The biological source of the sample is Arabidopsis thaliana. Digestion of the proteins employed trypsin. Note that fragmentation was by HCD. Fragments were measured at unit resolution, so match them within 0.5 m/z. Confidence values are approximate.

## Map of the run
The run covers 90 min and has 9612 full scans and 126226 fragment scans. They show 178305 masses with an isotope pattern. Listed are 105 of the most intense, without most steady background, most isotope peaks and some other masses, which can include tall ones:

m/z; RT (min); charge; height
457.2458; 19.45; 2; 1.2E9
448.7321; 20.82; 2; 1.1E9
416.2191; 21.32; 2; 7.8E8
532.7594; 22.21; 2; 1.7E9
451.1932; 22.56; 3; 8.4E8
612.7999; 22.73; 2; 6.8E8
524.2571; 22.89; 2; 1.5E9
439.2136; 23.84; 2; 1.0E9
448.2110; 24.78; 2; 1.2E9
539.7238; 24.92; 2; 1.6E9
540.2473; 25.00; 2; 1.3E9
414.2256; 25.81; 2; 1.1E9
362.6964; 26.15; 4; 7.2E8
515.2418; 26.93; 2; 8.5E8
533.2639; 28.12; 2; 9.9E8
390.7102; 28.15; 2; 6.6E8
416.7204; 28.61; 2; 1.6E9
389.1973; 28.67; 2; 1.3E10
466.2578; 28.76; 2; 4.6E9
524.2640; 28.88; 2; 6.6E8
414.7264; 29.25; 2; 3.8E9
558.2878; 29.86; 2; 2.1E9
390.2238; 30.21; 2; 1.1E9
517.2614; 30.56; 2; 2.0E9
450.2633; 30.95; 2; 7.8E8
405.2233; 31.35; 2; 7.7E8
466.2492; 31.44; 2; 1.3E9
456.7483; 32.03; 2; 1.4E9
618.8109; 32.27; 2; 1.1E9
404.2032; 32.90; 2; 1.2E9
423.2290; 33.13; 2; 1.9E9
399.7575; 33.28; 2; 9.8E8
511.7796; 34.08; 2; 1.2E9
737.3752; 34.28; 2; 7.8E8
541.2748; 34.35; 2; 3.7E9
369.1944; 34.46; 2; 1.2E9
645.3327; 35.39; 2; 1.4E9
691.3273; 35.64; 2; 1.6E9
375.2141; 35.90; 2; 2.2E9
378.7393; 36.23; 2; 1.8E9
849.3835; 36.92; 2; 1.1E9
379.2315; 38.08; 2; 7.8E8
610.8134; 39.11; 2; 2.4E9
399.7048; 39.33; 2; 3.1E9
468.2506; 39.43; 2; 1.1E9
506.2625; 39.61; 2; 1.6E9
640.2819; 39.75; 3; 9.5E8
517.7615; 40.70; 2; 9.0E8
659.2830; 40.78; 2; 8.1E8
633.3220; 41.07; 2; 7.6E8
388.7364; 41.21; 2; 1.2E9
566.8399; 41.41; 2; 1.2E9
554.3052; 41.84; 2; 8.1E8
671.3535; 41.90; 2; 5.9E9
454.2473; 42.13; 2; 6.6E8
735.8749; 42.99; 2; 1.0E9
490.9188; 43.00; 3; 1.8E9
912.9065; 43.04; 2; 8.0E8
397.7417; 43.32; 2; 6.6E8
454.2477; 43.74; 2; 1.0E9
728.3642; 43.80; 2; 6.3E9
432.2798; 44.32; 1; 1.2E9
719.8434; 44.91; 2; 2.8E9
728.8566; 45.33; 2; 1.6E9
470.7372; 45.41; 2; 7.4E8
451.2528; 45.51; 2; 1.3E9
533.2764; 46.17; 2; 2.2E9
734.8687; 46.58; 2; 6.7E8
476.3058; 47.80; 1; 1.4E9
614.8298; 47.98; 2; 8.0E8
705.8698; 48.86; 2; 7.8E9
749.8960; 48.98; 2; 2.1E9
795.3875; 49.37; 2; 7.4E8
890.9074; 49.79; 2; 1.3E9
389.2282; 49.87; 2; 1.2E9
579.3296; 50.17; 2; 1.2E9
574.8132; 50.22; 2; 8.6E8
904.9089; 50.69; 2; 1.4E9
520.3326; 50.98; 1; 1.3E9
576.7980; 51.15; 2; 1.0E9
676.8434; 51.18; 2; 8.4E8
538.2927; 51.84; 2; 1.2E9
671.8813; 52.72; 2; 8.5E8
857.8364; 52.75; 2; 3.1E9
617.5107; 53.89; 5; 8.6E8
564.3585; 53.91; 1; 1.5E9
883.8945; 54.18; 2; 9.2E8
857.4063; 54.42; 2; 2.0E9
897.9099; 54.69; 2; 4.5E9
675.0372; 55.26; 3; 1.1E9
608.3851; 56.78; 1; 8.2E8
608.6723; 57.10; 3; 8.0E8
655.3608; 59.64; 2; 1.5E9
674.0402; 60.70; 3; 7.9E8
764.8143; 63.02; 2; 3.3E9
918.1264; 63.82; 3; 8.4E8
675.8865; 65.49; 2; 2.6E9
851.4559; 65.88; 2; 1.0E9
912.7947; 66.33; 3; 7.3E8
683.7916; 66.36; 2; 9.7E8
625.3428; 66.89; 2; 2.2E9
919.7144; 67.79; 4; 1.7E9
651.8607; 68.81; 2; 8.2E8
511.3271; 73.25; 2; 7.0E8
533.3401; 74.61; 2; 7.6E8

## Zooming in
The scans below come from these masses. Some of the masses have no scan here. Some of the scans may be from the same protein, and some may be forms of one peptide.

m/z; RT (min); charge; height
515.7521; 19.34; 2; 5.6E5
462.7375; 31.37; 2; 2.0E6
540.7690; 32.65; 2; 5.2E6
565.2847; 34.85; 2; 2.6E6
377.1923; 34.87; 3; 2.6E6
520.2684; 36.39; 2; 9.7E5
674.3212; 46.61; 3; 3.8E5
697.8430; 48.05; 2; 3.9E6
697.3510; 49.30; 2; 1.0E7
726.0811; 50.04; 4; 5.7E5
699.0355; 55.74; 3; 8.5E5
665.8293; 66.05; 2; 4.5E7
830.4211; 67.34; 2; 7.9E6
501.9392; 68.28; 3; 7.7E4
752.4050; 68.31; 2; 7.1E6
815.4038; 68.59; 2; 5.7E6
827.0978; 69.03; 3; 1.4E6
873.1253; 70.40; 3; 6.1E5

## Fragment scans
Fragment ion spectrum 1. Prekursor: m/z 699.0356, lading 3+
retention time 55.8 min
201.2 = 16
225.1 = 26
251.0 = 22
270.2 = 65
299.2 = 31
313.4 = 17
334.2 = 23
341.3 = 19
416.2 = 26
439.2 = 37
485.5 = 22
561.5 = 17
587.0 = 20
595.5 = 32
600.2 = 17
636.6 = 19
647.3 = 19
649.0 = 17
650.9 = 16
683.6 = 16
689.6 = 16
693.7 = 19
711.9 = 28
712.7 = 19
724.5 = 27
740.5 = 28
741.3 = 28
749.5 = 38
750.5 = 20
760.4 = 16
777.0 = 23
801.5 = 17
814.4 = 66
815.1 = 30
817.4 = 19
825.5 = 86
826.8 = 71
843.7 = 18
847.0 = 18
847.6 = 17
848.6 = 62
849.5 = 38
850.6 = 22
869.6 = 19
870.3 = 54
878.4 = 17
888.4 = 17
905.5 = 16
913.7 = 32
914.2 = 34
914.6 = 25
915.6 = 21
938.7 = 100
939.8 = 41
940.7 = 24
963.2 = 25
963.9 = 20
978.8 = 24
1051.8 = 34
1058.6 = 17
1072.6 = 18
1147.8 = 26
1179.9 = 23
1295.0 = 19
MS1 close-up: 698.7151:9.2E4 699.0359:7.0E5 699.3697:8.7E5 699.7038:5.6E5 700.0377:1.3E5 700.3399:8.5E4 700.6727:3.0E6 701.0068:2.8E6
First choice: AVVAQFNADQLLTERPHVS (0.99)
From: Prohibitin-3, mitochondrial (PHB3, O04331)
Identified fragments: 270.2 (b3), 341.3 (b4), 439.2 (y4), 595.5 (y5), 683.6 (y12++), 724.5 (y6), 740.5 (y13++), 801.5 (b8), 814.4 (y14++), 825.5 (y7), 878.4 (y15++), 913.7 (y16++), 938.7 (y8), 939.8 (y8 M+1), 963.2 (y17++), 1051.8 (y9), 1179.9 (y10), 1295.0 (y11)

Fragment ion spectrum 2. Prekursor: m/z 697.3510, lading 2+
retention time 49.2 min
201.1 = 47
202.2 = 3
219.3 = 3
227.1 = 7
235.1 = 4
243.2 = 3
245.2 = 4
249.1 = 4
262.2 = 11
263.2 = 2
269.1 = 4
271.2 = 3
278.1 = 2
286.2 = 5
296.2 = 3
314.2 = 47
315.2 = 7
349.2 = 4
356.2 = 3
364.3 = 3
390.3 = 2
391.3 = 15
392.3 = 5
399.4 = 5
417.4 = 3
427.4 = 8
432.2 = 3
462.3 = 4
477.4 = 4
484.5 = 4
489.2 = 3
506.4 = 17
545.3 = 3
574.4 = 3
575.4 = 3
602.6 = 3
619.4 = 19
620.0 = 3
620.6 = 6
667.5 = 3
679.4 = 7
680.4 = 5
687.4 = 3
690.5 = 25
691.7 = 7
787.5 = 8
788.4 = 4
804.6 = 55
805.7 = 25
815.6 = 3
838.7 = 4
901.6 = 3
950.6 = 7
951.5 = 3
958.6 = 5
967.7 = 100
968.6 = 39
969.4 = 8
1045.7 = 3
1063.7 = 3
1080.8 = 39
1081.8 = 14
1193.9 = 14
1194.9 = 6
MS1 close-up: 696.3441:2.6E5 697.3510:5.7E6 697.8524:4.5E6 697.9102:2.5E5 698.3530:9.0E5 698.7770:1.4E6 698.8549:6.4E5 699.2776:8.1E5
First choice: AELLYNAIDESR (0.99)
From: Phosphoserine aminotransferase 2, chloroplastic (PSAT2, Q9SHP0)
Identified fragments: 201.1 (b2), 245.2 (y2-NH3), 262.2 (y2), 286.2 (a3), 296.2 (b3-H2O), 314.2 (b3), 391.3 (y3), 392.3 (y3 M+1), 399.4 (a4), 427.4 (b4), 506.4 (y4), 619.4 (y5), 687.4 (b6-NH3), 690.5 (y6), 787.5 (y7-NH3), 788.4 (y7-NH3 M+1), 804.6 (y7), 805.7 (y7 M+1), 950.6 (y8-NH3), 951.5 (y8-NH3 M+1), 967.7 (y8), 968.6 (y8 M+1), 1063.7 (y9-NH3), 1080.8 (y9), 1081.8 (y9 M+1), 1193.9 (y10), 1194.9 (y10 M+1)

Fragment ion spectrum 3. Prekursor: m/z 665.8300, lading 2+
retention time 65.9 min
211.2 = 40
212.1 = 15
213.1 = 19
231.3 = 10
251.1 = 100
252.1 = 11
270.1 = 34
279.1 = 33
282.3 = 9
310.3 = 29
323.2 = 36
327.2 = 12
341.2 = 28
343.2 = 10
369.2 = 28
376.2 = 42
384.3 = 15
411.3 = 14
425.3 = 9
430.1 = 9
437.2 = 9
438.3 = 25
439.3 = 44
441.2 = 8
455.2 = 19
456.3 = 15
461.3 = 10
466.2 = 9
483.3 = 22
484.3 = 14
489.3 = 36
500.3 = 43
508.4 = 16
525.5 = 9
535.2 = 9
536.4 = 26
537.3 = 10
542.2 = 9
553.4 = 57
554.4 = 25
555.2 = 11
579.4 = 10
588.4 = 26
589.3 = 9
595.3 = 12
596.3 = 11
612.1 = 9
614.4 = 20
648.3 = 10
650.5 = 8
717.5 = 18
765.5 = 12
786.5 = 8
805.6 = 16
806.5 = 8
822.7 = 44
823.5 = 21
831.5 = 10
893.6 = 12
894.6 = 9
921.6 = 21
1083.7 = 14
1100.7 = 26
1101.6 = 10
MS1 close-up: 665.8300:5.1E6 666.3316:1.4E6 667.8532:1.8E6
First choice: DYPLVENPDGVL (0.99)
From: Phosphoserine aminotransferase 2, chloroplastic (PSAT2, Q9SHP0)
Identified fragments: 231.3 (y2), 251.1 (a2), 270.1 (y3-H2O), 279.1 (b2), 376.2 (b3), 461.3 (a4), 489.3 (b4), 500.3 (y5), 588.4 (b5), 589.3 (b5 M+1), 614.4 (y6), 717.5 (b6), 831.5 (b7)

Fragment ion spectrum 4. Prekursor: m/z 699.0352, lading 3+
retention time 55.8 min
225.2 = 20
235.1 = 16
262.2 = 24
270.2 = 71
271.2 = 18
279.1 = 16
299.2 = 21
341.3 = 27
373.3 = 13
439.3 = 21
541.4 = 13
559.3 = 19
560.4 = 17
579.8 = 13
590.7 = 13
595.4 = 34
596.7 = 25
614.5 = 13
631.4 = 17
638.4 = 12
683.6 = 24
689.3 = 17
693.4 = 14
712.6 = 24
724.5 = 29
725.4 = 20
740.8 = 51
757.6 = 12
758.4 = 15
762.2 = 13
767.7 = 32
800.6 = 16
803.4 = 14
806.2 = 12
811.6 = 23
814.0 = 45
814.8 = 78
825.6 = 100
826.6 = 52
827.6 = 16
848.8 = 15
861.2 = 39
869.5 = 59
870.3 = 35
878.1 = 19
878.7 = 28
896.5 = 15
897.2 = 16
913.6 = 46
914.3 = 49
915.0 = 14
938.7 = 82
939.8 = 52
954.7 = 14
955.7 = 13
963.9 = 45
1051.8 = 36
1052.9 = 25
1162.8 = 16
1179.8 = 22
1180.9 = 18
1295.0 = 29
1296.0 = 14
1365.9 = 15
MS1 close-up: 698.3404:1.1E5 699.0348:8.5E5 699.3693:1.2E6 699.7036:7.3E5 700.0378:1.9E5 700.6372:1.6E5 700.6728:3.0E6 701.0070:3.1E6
Same precursor as scan 1 and at about the same time. Recurring here: that scan's y8, y9, y10, y11, y12++, y13++, y14++ and y16++.
First choice: AVVAQFNADQLLTERPHVS (0.99)
From: Prohibitin-3, mitochondrial (PHB3, O04331)
Identified fragments: 270.2 (b3), 341.3 (b4), 439.3 (y4), 590.7 (y10++), 595.4 (y5), 631.4 (b17+++), 683.6 (y12++), 693.4 (parent-H2O+++), 712.6 (b7-H2O), 724.5 (y6), 740.8 (y13++), 814.0 (y14++), 825.6 (y7), 826.6 (y7 M+1), 913.6 (y16++), 938.7 (y8), 939.8 (y8 M+1), 1051.8 (y9), 1052.9 (y9 M+1), 1179.8 (y10), 1180.9 (y10 M+1), 1295.0 (y11), 1296.0 (y11 M+1), 1365.9 (y12)

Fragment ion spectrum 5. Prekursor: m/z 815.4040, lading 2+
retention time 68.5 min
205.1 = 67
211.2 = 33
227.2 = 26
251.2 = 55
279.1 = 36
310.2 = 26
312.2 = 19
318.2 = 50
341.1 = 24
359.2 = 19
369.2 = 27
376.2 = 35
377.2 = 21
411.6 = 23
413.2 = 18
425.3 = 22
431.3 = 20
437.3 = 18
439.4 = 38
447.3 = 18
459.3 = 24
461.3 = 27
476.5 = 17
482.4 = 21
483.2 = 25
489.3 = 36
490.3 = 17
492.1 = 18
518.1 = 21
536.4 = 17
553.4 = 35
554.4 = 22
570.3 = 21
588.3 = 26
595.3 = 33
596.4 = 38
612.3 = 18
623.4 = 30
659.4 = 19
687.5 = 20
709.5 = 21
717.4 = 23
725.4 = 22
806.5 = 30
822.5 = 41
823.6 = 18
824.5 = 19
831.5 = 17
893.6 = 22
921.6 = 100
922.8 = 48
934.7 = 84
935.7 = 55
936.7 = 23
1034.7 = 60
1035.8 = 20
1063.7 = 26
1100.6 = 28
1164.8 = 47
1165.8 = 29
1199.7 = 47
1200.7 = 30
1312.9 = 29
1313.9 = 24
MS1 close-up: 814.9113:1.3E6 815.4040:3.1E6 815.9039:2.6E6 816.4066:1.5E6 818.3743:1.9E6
Relative to scan 3, this peptide measures about 299.15 Da heavier. Recurring here: that scan's b2, b3, b4, b5, b6 and b7.
First choice: DYPLVENPDGVLIAD (0.99)
From: Phosphoserine aminotransferase 2, chloroplastic (PSAT2, Q9SHP0)
Identified fragments: 205.1 (y2), 251.2 (a2), 279.1 (b2), 318.2 (y3), 376.2 (b3), 413.2 (y4-H2O), 431.3 (y4), 461.3 (a4), 489.3 (b4), 570.3 (b5-H2O), 588.3 (b5), 717.4 (b6), 806.5 (parent-H2O++), 831.5 (b7), 1100.6 (b10), 1199.7 (b11), 1200.7 (b11 M+1)

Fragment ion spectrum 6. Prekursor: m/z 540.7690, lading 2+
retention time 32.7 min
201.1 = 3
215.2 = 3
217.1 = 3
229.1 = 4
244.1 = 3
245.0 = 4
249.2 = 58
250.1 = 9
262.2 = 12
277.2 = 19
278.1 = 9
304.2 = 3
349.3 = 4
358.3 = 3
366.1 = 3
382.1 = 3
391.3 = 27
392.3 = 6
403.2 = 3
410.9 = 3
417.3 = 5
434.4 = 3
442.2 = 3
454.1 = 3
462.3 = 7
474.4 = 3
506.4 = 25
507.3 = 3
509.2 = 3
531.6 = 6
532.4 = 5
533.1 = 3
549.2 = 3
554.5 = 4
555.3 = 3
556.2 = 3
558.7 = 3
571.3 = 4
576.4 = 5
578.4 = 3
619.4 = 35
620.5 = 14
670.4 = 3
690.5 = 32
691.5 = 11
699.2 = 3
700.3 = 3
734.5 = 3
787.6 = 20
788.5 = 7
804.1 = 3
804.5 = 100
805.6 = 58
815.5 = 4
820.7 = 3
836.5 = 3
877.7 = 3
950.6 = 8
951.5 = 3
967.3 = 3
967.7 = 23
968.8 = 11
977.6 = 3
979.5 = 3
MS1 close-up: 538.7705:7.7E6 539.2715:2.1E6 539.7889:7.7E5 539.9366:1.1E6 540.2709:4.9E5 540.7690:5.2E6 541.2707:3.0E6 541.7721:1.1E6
Compared with scan 2, the neutral mass is about 313.16 Da lighter. The peaks in common include scan 2's y2, y4, y5, y6, y7 and y8.
First choice: LYNAIDESR (0.99)
From: Phosphoserine aminotransferase 2, chloroplastic (PSAT2, Q9SHP0)
Identified fragments: 249.2 (a2), 262.2 (y2), 277.2 (b2), 391.3 (y3 or b3), 434.4 (a4), 462.3 (b4), 506.4 (y4), 507.3 (y4 M+1), 619.4 (y5), 620.5 (y5 M+1), 690.5 (y6), 691.5 (y6 M+1), 787.6 (y7-NH3), 788.5 (y7-NH3 M+1), 804.5 (y7), 805.6 (y7 M+1), 950.6 (y8-NH3), 951.5 (y8-NH3 M+1), 967.7 (y8), 968.8 (y8 M+1)

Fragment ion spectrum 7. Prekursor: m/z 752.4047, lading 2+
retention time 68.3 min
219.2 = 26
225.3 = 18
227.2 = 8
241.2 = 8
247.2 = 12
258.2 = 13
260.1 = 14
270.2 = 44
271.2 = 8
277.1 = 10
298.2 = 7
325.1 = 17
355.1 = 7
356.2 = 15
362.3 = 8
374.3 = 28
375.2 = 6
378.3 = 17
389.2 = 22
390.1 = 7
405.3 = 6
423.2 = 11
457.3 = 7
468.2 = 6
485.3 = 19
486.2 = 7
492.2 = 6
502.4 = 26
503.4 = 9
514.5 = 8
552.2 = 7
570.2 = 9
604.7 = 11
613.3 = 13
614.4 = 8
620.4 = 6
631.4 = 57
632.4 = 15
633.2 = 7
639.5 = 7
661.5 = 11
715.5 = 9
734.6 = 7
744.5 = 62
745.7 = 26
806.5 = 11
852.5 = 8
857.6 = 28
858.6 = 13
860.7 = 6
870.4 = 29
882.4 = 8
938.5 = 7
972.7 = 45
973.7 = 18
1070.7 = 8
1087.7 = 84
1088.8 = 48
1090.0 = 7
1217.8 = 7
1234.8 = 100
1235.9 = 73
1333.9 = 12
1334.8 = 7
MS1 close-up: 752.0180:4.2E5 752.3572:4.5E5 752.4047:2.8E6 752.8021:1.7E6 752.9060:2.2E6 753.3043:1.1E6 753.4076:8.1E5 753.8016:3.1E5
First choice: GLVFDDLLEQGGLK (0.99)
From: Phosphoserine aminotransferase 2, chloroplastic (PSAT2, Q9SHP0)
Identified fragments: 260.1 (y2), 270.2 (b3), 374.3 (y4), 375.2 (y4 M+1), 485.3 (y5-NH3), 486.2 (y5-NH3 M+1), 502.4 (y5), 503.4 (y5 M+1), 514.5 (b5-H2O), 613.3 (y6-H2O), 631.4 (y6), 632.4 (y6 M+1), 744.5 (y7), 745.7 (y7 M+1), 857.6 (y8), 858.6 (y8 M+1), 972.7 (y9), 973.7 (y9 M+1), 1070.7 (y10-NH3), 1087.7 (y10), 1088.8 (y10 M+1), 1217.8 (y11-NH3), 1234.8 (y11), 1235.9 (y11 M+1), 1333.9 (y12), 1334.8 (y12 M+1)

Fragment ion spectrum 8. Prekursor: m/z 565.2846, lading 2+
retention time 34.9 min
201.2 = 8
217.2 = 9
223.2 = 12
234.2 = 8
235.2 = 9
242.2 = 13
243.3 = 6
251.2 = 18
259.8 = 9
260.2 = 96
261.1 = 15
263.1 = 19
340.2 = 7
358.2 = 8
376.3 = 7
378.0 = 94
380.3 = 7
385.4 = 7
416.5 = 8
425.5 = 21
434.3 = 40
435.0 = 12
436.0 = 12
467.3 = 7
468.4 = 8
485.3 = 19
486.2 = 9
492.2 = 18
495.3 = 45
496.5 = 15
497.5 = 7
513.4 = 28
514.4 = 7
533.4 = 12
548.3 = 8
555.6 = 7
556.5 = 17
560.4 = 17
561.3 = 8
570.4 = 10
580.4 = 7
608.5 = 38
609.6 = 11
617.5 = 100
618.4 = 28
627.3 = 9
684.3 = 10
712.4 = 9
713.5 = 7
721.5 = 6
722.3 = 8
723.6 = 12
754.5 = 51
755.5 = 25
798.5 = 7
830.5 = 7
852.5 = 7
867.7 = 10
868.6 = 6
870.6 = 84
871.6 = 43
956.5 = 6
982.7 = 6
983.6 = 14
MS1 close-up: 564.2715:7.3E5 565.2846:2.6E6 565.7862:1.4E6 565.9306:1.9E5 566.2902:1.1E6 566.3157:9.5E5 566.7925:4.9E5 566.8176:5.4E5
First choice: FDIHGGGADLK (0.99)
From: Cysteine--tRNA ligase 2, cytoplasmic (At5g38830, B3LFA4) (or a close relative)
Identified fragments: 235.2 (a2), 242.2 (y2-H2O), 260.2 (y2), 263.1 (b2), 376.3 (b3), 378.0 (y8++), 434.3 (y9++), 485.3 (a4 or y5-H2O), 495.3 (b4-H2O), 496.5 (b4-H2O M+1), 513.4 (b4), 514.4 (b4 M+1), 556.5 (parent-H2O++), 560.4 (y6), 561.3 (y6 M+1), 570.4 (b5), 617.5 (y7), 618.4 (y7 M+1), 627.3 (b6), 684.3 (b7), 754.5 (y8), 852.5 (b9-H2O), 867.7 (y9), 868.6 (y9 M+1), 870.6 (b9), 871.6 (b9 M+1), 982.7 (y10), 983.6 (b10)

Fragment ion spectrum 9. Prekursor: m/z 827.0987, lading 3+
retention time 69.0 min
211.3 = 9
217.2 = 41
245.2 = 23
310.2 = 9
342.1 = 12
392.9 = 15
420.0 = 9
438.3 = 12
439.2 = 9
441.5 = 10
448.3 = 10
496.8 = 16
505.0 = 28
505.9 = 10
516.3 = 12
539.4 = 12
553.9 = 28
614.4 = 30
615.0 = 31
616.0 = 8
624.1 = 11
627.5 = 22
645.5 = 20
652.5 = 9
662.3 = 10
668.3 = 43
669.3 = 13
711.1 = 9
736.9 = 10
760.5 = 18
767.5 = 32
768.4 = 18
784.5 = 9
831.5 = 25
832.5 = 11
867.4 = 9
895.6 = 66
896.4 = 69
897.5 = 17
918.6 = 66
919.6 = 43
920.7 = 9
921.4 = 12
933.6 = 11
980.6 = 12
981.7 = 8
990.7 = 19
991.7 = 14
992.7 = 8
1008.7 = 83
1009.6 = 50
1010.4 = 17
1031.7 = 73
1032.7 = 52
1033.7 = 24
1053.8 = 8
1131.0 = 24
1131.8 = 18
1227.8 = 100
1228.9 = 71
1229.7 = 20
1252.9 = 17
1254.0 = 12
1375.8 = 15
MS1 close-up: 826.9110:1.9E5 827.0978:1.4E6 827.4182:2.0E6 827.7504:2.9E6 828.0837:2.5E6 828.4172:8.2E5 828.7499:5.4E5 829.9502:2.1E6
First choice: SGGHVTEVQLPFPVISADEIIDR (0.99)
From: Probable L-cysteine desulfhydrase, chloroplastic (CpNIFS3, Q3E6S9)
Identified fragments: 438.3 (b5), 448.3 (b9++), 505.0 (b10++), 516.3 (y4), 539.4 (b6), 614.4 (y11++), 645.5 (y5), 668.3 (b7), 669.3 (b7 M+1), 760.5 (y6), 767.5 (b8), 768.4 (b8 M+1), 831.5 (y7), 832.5 (y7 M+1), 895.6 (b9), 918.6 (y8), 919.6 (y8 M+1), 990.7 (b10-H2O), 991.7 (b10-H2O M+1), 1008.7 (b10), 1009.6 (b10 M+1), 1031.7 (y9), 1032.7 (y9 M+1), 1131.0 (y10 or y20-H2O++), 1227.8 (y11), 1228.9 (y11 M+1), 1252.9 (b12), 1254.0 (b12 M+1)

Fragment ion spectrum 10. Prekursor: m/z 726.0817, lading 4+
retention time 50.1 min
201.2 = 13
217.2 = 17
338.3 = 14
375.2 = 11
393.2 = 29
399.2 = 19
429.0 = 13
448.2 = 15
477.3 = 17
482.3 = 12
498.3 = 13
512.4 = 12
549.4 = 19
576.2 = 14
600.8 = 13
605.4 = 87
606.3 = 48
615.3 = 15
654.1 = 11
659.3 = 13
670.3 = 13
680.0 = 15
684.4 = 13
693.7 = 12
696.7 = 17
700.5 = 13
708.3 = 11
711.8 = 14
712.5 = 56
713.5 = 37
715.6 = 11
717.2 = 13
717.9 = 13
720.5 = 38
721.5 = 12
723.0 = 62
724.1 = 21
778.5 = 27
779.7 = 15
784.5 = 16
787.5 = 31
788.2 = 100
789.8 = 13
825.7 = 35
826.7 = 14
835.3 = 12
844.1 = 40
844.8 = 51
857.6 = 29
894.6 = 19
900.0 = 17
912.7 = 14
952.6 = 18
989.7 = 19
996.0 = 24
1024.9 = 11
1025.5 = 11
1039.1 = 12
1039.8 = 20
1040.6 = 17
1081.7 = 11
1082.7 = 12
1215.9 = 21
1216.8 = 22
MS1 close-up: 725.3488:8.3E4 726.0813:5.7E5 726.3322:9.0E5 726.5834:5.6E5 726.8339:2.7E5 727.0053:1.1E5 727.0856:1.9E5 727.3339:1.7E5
First choice: ISHPNYISSSEIESEFSHHDPDFAR (0.99)
From: Probable L-cysteine desulfhydrase, chloroplastic (CpNIFS3, Q3E6S9)
Identified fragments: 201.2 (b2), 338.3 (b3), 393.2 (y3), 549.4 (b5), 605.4 (y5), 712.5 (b6), 720.5 (y6), 721.5 (y6 M+1), 723.0 (y12++), 787.5 (y13++), 825.7 (b7), 826.7 (b7 M+1), 844.1 (y14++), 857.6 (y7), 894.6 (b8-H2O), 912.7 (b8), 1039.1 (y18++), 1081.7 (y9), 1082.7 (b19-H2O++), 1215.9 (b11)

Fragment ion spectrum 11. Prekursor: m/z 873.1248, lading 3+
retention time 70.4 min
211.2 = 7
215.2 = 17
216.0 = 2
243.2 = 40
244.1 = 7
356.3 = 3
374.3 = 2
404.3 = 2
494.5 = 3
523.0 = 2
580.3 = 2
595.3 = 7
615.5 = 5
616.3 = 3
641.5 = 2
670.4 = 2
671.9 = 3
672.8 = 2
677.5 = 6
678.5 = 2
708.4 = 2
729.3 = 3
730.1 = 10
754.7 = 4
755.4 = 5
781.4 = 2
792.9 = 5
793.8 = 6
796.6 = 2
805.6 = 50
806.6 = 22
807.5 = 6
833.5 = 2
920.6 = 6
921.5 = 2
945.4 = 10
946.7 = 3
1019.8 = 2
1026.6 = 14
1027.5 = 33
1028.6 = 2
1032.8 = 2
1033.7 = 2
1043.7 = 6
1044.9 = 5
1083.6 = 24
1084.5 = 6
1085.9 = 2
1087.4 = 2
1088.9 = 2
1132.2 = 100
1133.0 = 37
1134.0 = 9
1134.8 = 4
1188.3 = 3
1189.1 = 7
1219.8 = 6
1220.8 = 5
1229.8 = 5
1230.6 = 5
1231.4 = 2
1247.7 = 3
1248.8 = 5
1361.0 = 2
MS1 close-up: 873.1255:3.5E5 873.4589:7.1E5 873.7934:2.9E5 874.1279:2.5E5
First choice: IEIPIYFRPPGDGEIDPITGYVR (0.99)
From: Probable L-cysteine desulfhydrase, chloroplastic (CpNIFS3, Q3E6S9)
Identified fragments: 215.2 (a2), 243.2 (b2), 356.3 (b3), 494.5 (y4), 595.3 (y5), 793.8 (y15++), 805.6 (y7), 806.6 (y7 M+1), 920.6 (y8), 921.5 (y8 M+1), 945.4 (y17++), 946.7 (b17-H2O++), 1026.6 (y18++), 1033.7 (y9), 1188.3 (y21++), 1219.8 (y11), 1220.8 (y11 M+1)

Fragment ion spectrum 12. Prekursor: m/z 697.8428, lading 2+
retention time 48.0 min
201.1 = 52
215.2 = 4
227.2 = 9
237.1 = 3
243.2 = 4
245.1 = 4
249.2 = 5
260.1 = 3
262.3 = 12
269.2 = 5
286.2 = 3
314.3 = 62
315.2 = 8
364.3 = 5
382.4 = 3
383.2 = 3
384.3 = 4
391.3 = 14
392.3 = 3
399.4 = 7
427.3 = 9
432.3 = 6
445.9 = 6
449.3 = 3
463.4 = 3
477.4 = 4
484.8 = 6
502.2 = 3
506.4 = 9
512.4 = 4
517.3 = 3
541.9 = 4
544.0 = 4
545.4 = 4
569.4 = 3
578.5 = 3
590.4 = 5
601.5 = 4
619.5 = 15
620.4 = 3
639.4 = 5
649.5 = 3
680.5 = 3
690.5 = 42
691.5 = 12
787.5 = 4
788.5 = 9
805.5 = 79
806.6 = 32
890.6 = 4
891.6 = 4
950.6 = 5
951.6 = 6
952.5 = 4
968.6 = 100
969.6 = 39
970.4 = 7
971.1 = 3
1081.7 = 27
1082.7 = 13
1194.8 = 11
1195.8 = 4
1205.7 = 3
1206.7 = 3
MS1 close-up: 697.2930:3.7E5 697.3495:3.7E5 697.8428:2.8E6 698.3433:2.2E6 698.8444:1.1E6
Against scan 2, the neutral mass is about 0.98 Da heavier. Recurring here: scan 2's b2, b3, b4, y2, y3, y4, y5 and y6.
First choice: AELLYN[+0.9840]AIDESR (0.95)
From: Phosphoserine aminotransferase 2, chloroplastic (PSAT2, Q9SHP0)
Identified fragments: 201.1 (b2), 262.3 (y2), 286.2 (a3), 314.3 (b3), 391.3 (y3), 392.3 (y3 M+1), 399.4 (a4), 427.3 (b4), 484.8 (y8++), 506.4 (y4), 590.4 (b5), 601.5 (y5-H2O), 619.5 (y5), 620.4 (y5 M+1), 690.5 (y6), 691.5 (y6 M+1), 787.5 (y7-H2O), 788.5 (y7-NH3), 805.5 (y7), 806.6 (y7 M+1), 950.6 (y8-H2O), 951.6 (y8-NH3), 952.5 (y8-NH3 M+1), 968.6 (y8), 969.6 (y8 M+1), 1081.7 (y9), 1082.7 (y9 M+1), 1194.8 (y10), 1195.8 (y10 M+1)

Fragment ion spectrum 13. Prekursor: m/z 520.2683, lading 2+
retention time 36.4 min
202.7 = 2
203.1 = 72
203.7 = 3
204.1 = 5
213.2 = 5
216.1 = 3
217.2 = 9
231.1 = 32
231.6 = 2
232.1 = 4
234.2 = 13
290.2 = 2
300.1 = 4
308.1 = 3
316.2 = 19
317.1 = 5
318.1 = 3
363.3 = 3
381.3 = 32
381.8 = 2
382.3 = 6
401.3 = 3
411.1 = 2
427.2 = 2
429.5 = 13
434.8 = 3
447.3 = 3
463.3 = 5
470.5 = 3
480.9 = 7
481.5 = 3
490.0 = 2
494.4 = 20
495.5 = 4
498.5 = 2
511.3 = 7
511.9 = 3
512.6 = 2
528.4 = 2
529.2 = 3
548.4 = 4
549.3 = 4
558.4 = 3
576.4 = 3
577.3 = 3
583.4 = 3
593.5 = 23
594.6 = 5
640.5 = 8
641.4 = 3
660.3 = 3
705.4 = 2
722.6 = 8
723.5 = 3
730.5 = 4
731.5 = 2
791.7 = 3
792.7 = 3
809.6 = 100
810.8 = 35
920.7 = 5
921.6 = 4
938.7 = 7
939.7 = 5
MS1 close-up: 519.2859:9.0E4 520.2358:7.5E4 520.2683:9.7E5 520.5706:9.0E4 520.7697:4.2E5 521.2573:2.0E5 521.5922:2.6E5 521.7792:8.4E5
First choice: TESEVIFSK (0.99)
From: Anaphase-promoting complex subunit 1 (APC1, Q9FFF9)
Identified fragments: 203.1 (a2), 213.2 (b2-H2O), 217.2 (y2-NH3), 231.1 (b2), 234.2 (y2), 290.2 (a3), 300.1 (b3-H2O), 363.3 (y3-H2O), 381.3 (y3), 429.5 (b4-H2O), 447.3 (b4), 494.4 (y4), 495.5 (y4 M+1), 528.4 (b5-H2O), 593.5 (y5), 594.6 (y5 M+1), 722.6 (y6), 723.5 (y6 M+1), 809.6 (y7), 810.8 (y7 M+1), 920.7 (y8-H2O), 938.7 (y8), 939.7 (y8 M+1)

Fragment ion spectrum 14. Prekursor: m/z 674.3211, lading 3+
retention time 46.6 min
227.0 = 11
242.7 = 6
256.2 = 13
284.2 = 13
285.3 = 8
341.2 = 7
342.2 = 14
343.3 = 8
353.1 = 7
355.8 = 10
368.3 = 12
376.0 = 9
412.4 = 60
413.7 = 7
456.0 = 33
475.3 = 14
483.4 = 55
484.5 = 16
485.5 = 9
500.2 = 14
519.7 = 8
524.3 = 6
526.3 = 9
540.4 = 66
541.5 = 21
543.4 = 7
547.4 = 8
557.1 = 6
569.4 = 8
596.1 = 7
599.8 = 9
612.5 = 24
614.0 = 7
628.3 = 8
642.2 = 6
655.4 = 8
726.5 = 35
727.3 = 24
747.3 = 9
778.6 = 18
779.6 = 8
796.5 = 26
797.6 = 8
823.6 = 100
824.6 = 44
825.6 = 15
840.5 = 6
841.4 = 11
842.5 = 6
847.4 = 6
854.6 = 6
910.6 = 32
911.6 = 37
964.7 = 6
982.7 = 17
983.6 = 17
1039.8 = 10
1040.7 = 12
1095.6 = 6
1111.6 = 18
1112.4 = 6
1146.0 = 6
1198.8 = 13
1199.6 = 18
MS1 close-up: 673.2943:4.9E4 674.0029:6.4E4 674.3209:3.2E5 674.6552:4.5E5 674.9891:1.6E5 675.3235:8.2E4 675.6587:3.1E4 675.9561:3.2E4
First choice: AAKPDEPSWESPWGPGRPG (0.99)
From: Cysteine--tRNA ligase 2, cytoplasmic (At5g38830, B3LFA4)
Identified fragments: 368.3 (b4), 412.4 (y8++), 456.0 (y9++), 483.4 (y5 or b5), 540.4 (y6), 541.5 (y6 M+1), 547.4 (b10-H2O++), 599.8 (b11++), 612.5 (b6), 726.5 (y7), 778.6 (b8-H2O), 779.6 (b8-H2O M+1), 796.5 (b8), 797.6 (b8 M+1), 823.6 (y8), 824.6 (y8 M+1), 910.6 (y9), 982.7 (b9), 1111.6 (b10)

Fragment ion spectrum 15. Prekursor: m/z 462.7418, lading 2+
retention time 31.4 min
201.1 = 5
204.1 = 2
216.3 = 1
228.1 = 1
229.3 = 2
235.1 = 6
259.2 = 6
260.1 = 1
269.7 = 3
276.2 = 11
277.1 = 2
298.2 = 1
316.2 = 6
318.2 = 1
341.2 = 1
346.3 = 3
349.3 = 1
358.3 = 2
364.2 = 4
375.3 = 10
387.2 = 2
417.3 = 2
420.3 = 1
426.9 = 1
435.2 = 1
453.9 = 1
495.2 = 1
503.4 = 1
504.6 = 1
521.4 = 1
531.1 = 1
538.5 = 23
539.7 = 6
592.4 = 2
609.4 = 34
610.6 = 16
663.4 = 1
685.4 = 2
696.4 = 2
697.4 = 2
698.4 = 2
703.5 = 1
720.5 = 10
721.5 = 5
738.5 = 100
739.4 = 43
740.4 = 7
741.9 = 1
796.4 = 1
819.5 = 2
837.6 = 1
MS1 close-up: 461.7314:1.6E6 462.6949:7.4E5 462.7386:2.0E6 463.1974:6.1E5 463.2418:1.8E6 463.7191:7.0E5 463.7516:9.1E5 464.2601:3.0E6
First choice: SVEAYVTR (0.99)
From: Probable L-cysteine desulfhydrase, chloroplastic (CpNIFS3, Q3E6S9)
Identified fragments: 259.2 (y2-NH3), 269.7 (y4++), 276.2 (y2), 316.2 (b3), 358.3 (y3-NH3), 375.3 (y3), 538.5 (y4), 539.7 (y4 M+1), 609.4 (y5), 610.6 (y5 M+1), 720.5 (y6-H2O), 738.5 (y6), 739.4 (y6 M+1)

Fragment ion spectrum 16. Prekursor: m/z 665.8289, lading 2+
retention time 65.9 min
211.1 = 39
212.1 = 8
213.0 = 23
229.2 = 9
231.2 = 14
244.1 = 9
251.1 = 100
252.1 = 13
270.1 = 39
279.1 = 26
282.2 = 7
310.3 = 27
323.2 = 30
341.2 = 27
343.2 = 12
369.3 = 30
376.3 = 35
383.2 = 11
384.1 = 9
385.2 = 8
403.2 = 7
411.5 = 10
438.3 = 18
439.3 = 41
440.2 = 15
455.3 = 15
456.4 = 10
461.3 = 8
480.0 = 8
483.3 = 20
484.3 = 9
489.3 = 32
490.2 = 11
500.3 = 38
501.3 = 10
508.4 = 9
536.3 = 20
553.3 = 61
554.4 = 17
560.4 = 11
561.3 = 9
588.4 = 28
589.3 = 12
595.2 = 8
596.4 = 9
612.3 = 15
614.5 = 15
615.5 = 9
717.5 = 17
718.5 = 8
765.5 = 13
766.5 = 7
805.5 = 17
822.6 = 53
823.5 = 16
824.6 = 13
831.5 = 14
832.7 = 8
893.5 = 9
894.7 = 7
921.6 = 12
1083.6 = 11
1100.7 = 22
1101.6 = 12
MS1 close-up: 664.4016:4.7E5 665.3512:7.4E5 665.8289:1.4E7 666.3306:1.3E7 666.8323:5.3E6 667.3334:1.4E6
Same precursor as scan 3 and at about the same time. Recurring here: scan 3's b3, b4, b5, b6, b7, y2, y5 and y6.
First choice: DYPLVENPDGVL (0.99)
From: Phosphoserine aminotransferase 2, chloroplastic (PSAT2, Q9SHP0)
Identified fragments: 231.2 (y2), 251.1 (a2), 279.1 (b2), 376.3 (b3), 403.2 (y4), 461.3 (a4), 489.3 (b4), 490.2 (b4 M+1), 500.3 (y5), 501.3 (y5 M+1), 560.4 (a5), 588.4 (b5), 589.3 (b5 M+1), 596.4 (y6-H2O), 614.5 (y6), 717.5 (b6), 718.5 (b6 M+1), 831.5 (b7), 832.7 (b7 M+1), 1100.7 (b10), 1101.6 (b10 M+1)

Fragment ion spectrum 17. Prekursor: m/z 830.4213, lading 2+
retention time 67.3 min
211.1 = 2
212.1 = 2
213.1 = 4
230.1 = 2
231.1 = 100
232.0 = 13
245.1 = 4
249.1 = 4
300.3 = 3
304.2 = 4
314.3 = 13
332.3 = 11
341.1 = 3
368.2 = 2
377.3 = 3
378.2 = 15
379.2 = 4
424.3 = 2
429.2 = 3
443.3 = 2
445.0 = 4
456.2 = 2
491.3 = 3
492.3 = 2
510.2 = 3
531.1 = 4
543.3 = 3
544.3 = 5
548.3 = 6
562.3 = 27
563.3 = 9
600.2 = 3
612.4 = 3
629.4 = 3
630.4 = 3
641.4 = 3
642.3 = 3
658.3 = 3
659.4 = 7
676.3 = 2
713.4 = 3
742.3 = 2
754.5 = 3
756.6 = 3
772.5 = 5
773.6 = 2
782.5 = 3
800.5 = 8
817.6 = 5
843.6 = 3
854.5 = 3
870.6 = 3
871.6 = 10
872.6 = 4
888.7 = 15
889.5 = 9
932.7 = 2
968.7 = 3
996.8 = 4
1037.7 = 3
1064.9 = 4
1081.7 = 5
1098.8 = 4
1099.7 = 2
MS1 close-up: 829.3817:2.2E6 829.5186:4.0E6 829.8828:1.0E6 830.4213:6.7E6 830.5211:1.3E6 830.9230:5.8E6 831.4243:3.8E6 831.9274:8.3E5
First choice: VLQTFNNAPIPSFPD (0.99)
From: Polyadenylate-binding protein RBP45B (RBP45B, Q9SAB3)
Identified fragments: 231.1 (y2), 378.2 (y3), 379.2 (y3 M+1), 424.3 (b4-H2O), 544.3 (y5-H2O), 562.3 (y5), 563.3 (y5 M+1), 754.5 (y7-H2O), 772.5 (y7), 773.6 (y7 M+1), 800.5 (b7-NH3), 817.6 (b7), 843.6 (y8), 870.6 (b8-H2O), 871.6 (b8-NH3), 872.6 (b8-NH3 M+1), 888.7 (b8), 889.5 (b8 M+1), 968.7 (b9-NH3), 1081.7 (b10-NH3), 1098.8 (b10), 1099.7 (b10 M+1)

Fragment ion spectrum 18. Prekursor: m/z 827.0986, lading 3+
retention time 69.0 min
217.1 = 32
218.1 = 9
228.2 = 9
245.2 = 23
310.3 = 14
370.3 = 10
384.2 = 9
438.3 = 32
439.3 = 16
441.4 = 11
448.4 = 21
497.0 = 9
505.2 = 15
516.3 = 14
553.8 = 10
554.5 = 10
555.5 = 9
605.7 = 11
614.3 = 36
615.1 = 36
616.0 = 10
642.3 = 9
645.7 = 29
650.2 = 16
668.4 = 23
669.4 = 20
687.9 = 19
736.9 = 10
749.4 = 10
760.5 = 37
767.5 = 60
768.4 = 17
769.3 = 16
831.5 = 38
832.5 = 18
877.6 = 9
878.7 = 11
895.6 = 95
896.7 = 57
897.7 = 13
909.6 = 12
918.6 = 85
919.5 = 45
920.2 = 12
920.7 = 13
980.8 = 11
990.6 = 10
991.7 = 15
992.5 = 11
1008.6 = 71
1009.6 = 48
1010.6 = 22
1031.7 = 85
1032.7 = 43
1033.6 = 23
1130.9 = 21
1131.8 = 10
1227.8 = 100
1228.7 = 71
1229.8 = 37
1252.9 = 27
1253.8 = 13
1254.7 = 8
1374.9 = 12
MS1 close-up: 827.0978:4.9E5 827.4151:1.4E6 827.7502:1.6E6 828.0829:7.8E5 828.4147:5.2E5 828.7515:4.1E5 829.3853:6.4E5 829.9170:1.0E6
Same precursor as scan 9 and at about the same time. Shared peaks include scan 9's b10, b12, y6, y7, y8, y9, y11 and y11++.
First choice: SGGHVTEVQLPFPVISADEIIDR (0.99)
From: Probable L-cysteine desulfhydrase, chloroplastic (CpNIFS3, Q3E6S9)
Identified fragments: 438.3 (b5), 448.4 (b9++), 516.3 (y4 or y9++), 614.3 (y11++), 668.4 (b7), 687.9 (y12++), 749.4 (b8-H2O), 760.5 (y6), 767.5 (b8), 768.4 (b8 M+1), 831.5 (y7), 832.5 (y7 M+1), 877.6 (b9-H2O), 895.6 (b9), 896.7 (b9 M+1), 918.6 (y8), 919.5 (y8 M+1), 990.6 (b10-H2O), 1008.6 (b10), 1009.6 (b10 M+1), 1031.7 (y9), 1032.7 (y9 M+1), 1130.9 (y10 or y20-H2O++), 1227.8 (y11), 1228.7 (y11 M+1), 1252.9 (b12), 1253.8 (b12 M+1), 1374.9 (y12)

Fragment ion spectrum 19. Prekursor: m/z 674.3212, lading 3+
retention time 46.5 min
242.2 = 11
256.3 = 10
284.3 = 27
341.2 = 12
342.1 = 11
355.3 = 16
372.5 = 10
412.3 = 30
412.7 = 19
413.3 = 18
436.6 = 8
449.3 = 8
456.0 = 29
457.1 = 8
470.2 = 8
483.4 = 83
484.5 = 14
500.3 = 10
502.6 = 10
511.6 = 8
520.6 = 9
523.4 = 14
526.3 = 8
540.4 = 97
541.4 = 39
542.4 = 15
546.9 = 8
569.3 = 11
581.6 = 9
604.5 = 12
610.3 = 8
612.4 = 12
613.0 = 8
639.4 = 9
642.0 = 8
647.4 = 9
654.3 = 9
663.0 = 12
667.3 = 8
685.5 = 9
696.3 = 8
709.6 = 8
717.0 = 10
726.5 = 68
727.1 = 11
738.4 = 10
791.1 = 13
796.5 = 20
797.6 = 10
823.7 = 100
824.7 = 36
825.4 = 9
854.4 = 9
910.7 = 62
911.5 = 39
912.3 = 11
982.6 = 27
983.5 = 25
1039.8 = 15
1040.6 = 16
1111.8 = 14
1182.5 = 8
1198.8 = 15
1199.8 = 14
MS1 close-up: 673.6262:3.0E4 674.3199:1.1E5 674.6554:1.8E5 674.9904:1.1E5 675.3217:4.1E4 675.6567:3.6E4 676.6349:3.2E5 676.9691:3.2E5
The same precursor as scan 14 and at about the same time. Recurring here: that scan's b8, b9, y6, y7, y8, y8++, y9 and y9++.
First choice: AAKPDEPSWESPWGPGRPG (0.99)
From: Cysteine--tRNA ligase 2, cytoplasmic (At5g38830, B3LFA4)
Identified fragments: 242.2 (b5++ or y5++), 355.3 (b7++), 412.3 (y8++), 456.0 (y9++), 483.4 (y5 or b5), 511.6 (y10-H2O++), 520.6 (y10++), 523.4 (y6-NH3), 540.4 (y6), 541.4 (y6 M+1), 604.5 (y11-H2O++), 612.4 (b6), 639.4 (b12-H2O++), 726.5 (y7), 796.5 (b8), 797.6 (b8 M+1), 823.7 (y8), 824.7 (y8 M+1), 910.7 (y9), 911.5 (y9 M+1), 982.6 (b9), 1198.8 (b11), 1199.8 (b11 M+1)

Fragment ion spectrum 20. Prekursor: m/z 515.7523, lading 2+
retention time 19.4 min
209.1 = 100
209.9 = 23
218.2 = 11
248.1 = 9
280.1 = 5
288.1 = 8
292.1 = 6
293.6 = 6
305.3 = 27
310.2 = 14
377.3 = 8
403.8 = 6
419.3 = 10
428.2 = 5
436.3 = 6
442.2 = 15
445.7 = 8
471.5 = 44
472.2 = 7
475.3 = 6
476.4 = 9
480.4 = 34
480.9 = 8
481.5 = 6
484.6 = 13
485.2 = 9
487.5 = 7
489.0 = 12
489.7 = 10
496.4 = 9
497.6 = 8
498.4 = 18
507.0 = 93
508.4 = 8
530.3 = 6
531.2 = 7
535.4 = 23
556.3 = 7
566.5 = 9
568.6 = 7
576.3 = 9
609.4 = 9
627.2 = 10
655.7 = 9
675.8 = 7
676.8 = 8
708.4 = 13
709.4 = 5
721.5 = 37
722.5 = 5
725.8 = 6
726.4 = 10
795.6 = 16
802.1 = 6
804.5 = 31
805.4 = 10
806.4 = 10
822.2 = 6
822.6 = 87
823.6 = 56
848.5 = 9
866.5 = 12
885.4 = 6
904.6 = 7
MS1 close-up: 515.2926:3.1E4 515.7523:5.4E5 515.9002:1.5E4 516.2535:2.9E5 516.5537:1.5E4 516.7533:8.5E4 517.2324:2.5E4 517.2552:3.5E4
First choice: AHTGEMVSAK (0.99)
From: Polyadenylate-binding protein RBP45B (RBP45B, Q9SAB3)
Identified fragments: 209.1 (b2), 218.2 (y2), 305.3 (y3), 310.2 (b3), 480.4 (y9++), 496.4 (b5), 507.0 (parent-H2O++), 535.4 (y5), 609.4 (b6-H2O), 627.2 (b6), 708.4 (b7-H2O), 709.4 (b7-H2O M+1), 721.5 (y7), 722.5 (y7 M+1), 726.4 (b7), 822.6 (y8), 823.6 (y8 M+1), 866.5 (b9-H2O)

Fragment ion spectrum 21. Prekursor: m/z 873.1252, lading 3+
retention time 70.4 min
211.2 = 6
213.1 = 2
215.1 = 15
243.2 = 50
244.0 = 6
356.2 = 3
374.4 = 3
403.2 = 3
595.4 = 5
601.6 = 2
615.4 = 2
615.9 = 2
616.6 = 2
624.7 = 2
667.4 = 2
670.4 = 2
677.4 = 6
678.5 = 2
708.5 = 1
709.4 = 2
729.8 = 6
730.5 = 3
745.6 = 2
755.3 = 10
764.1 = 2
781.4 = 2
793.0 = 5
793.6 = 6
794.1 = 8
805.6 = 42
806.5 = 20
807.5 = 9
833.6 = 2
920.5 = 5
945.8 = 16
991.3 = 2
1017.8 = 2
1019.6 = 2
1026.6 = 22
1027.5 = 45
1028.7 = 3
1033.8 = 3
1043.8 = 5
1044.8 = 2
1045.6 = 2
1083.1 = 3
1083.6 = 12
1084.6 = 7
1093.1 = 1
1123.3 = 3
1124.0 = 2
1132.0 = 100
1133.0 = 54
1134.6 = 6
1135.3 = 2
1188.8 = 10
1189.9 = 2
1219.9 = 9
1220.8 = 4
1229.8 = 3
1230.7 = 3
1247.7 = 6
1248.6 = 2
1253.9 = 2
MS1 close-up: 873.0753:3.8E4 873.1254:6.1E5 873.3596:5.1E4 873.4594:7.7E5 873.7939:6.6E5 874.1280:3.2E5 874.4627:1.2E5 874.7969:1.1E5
Same precursor as scan 11 and at about the same time. Shared peaks include scan 11's b2, b3, y5, y7, y8, y9, y11 and y18++.
First choice: IEIPIYFRPPGDGEIDPITGYVR (0.99)
From: Probable L-cysteine desulfhydrase, chloroplastic (CpNIFS3, Q3E6S9)
Identified fragments: 215.1 (a2), 243.2 (b2), 356.2 (b3), 595.4 (y5), 805.6 (y7), 806.5 (y7 M+1), 920.5 (y8), 1026.6 (y18++), 1033.8 (y9), 1083.1 (y19++), 1132.0 (y20++), 1219.9 (y11), 1220.8 (y11 M+1)

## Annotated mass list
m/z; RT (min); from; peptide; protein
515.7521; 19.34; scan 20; AHTGEMVSAK; RBP45B
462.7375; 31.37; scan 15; SVEAYVTR; CpNIFS3
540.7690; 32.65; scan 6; LYNAIDESR; PSAT2
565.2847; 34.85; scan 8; FDIHGGGADLK; At5g38830 (or a close relative)
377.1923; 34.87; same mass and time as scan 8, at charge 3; FDIHGGGADLK; At5g38830 (or a close relative)
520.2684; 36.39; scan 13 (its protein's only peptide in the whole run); TESEVIFSK; APC1 (rests on one peptide)
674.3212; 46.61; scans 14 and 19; AAKPDEPSWESPWGPGRPG; At5g38830
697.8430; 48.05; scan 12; AELLYN[+0.9840]AIDESR; PSAT2
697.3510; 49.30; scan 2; AELLYNAIDESR; PSAT2
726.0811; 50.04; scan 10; ISHPNYISSSEIESEFSHHDPDFAR; CpNIFS3
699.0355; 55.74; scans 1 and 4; AVVAQFNADQLLTERPHVS; PHB3
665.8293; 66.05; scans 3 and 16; DYPLVENPDGVL; PSAT2
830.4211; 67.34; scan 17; VLQTFNNAPIPSFPD; RBP45B
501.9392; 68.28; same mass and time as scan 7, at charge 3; GLVFDDLLEQGGLK; PSAT2
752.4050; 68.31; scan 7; GLVFDDLLEQGGLK; PSAT2
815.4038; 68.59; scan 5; DYPLVENPDGVLIAD; PSAT2
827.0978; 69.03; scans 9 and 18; SGGHVTEVQLPFPVISADEIIDR; CpNIFS3
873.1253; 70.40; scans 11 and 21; IEIPIYFRPPGDGEIDPITGYVR; CpNIFS3

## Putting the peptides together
- Scans 2, 3, 5, 6, 7, 12 and 16: 5 peptides of Phosphoserine aminotransferase 2, chloroplastic (PSAT2, Q9SHP0). These scans cover residues 219-233, 309-322 and 332-343 of its 422 residues.
- Scans 8, 14 and 19: 2 peptides of Cysteine--tRNA ligase 2, cytoplasmic (At5g38830, B3LFA4). These scans cover residues 191-209 and 226-236 of its 511 residues. 1 of the peptides could also come from a close relative.
- Scans 9, 10, 11, 15, 18 and 21: 4 peptides of Probable L-cysteine desulfhydrase, chloroplastic (CpNIFS3, Q3E6S9). These scans cover residues 49-73, 177-207 and 419-441 of its 475 residues.
- Scans 17 and 20: 2 peptides of Polyadenylate-binding protein RBP45B (RBP45B, Q9SAB3). These scans cover residues 83-92 and 119-133 of its 405 residues.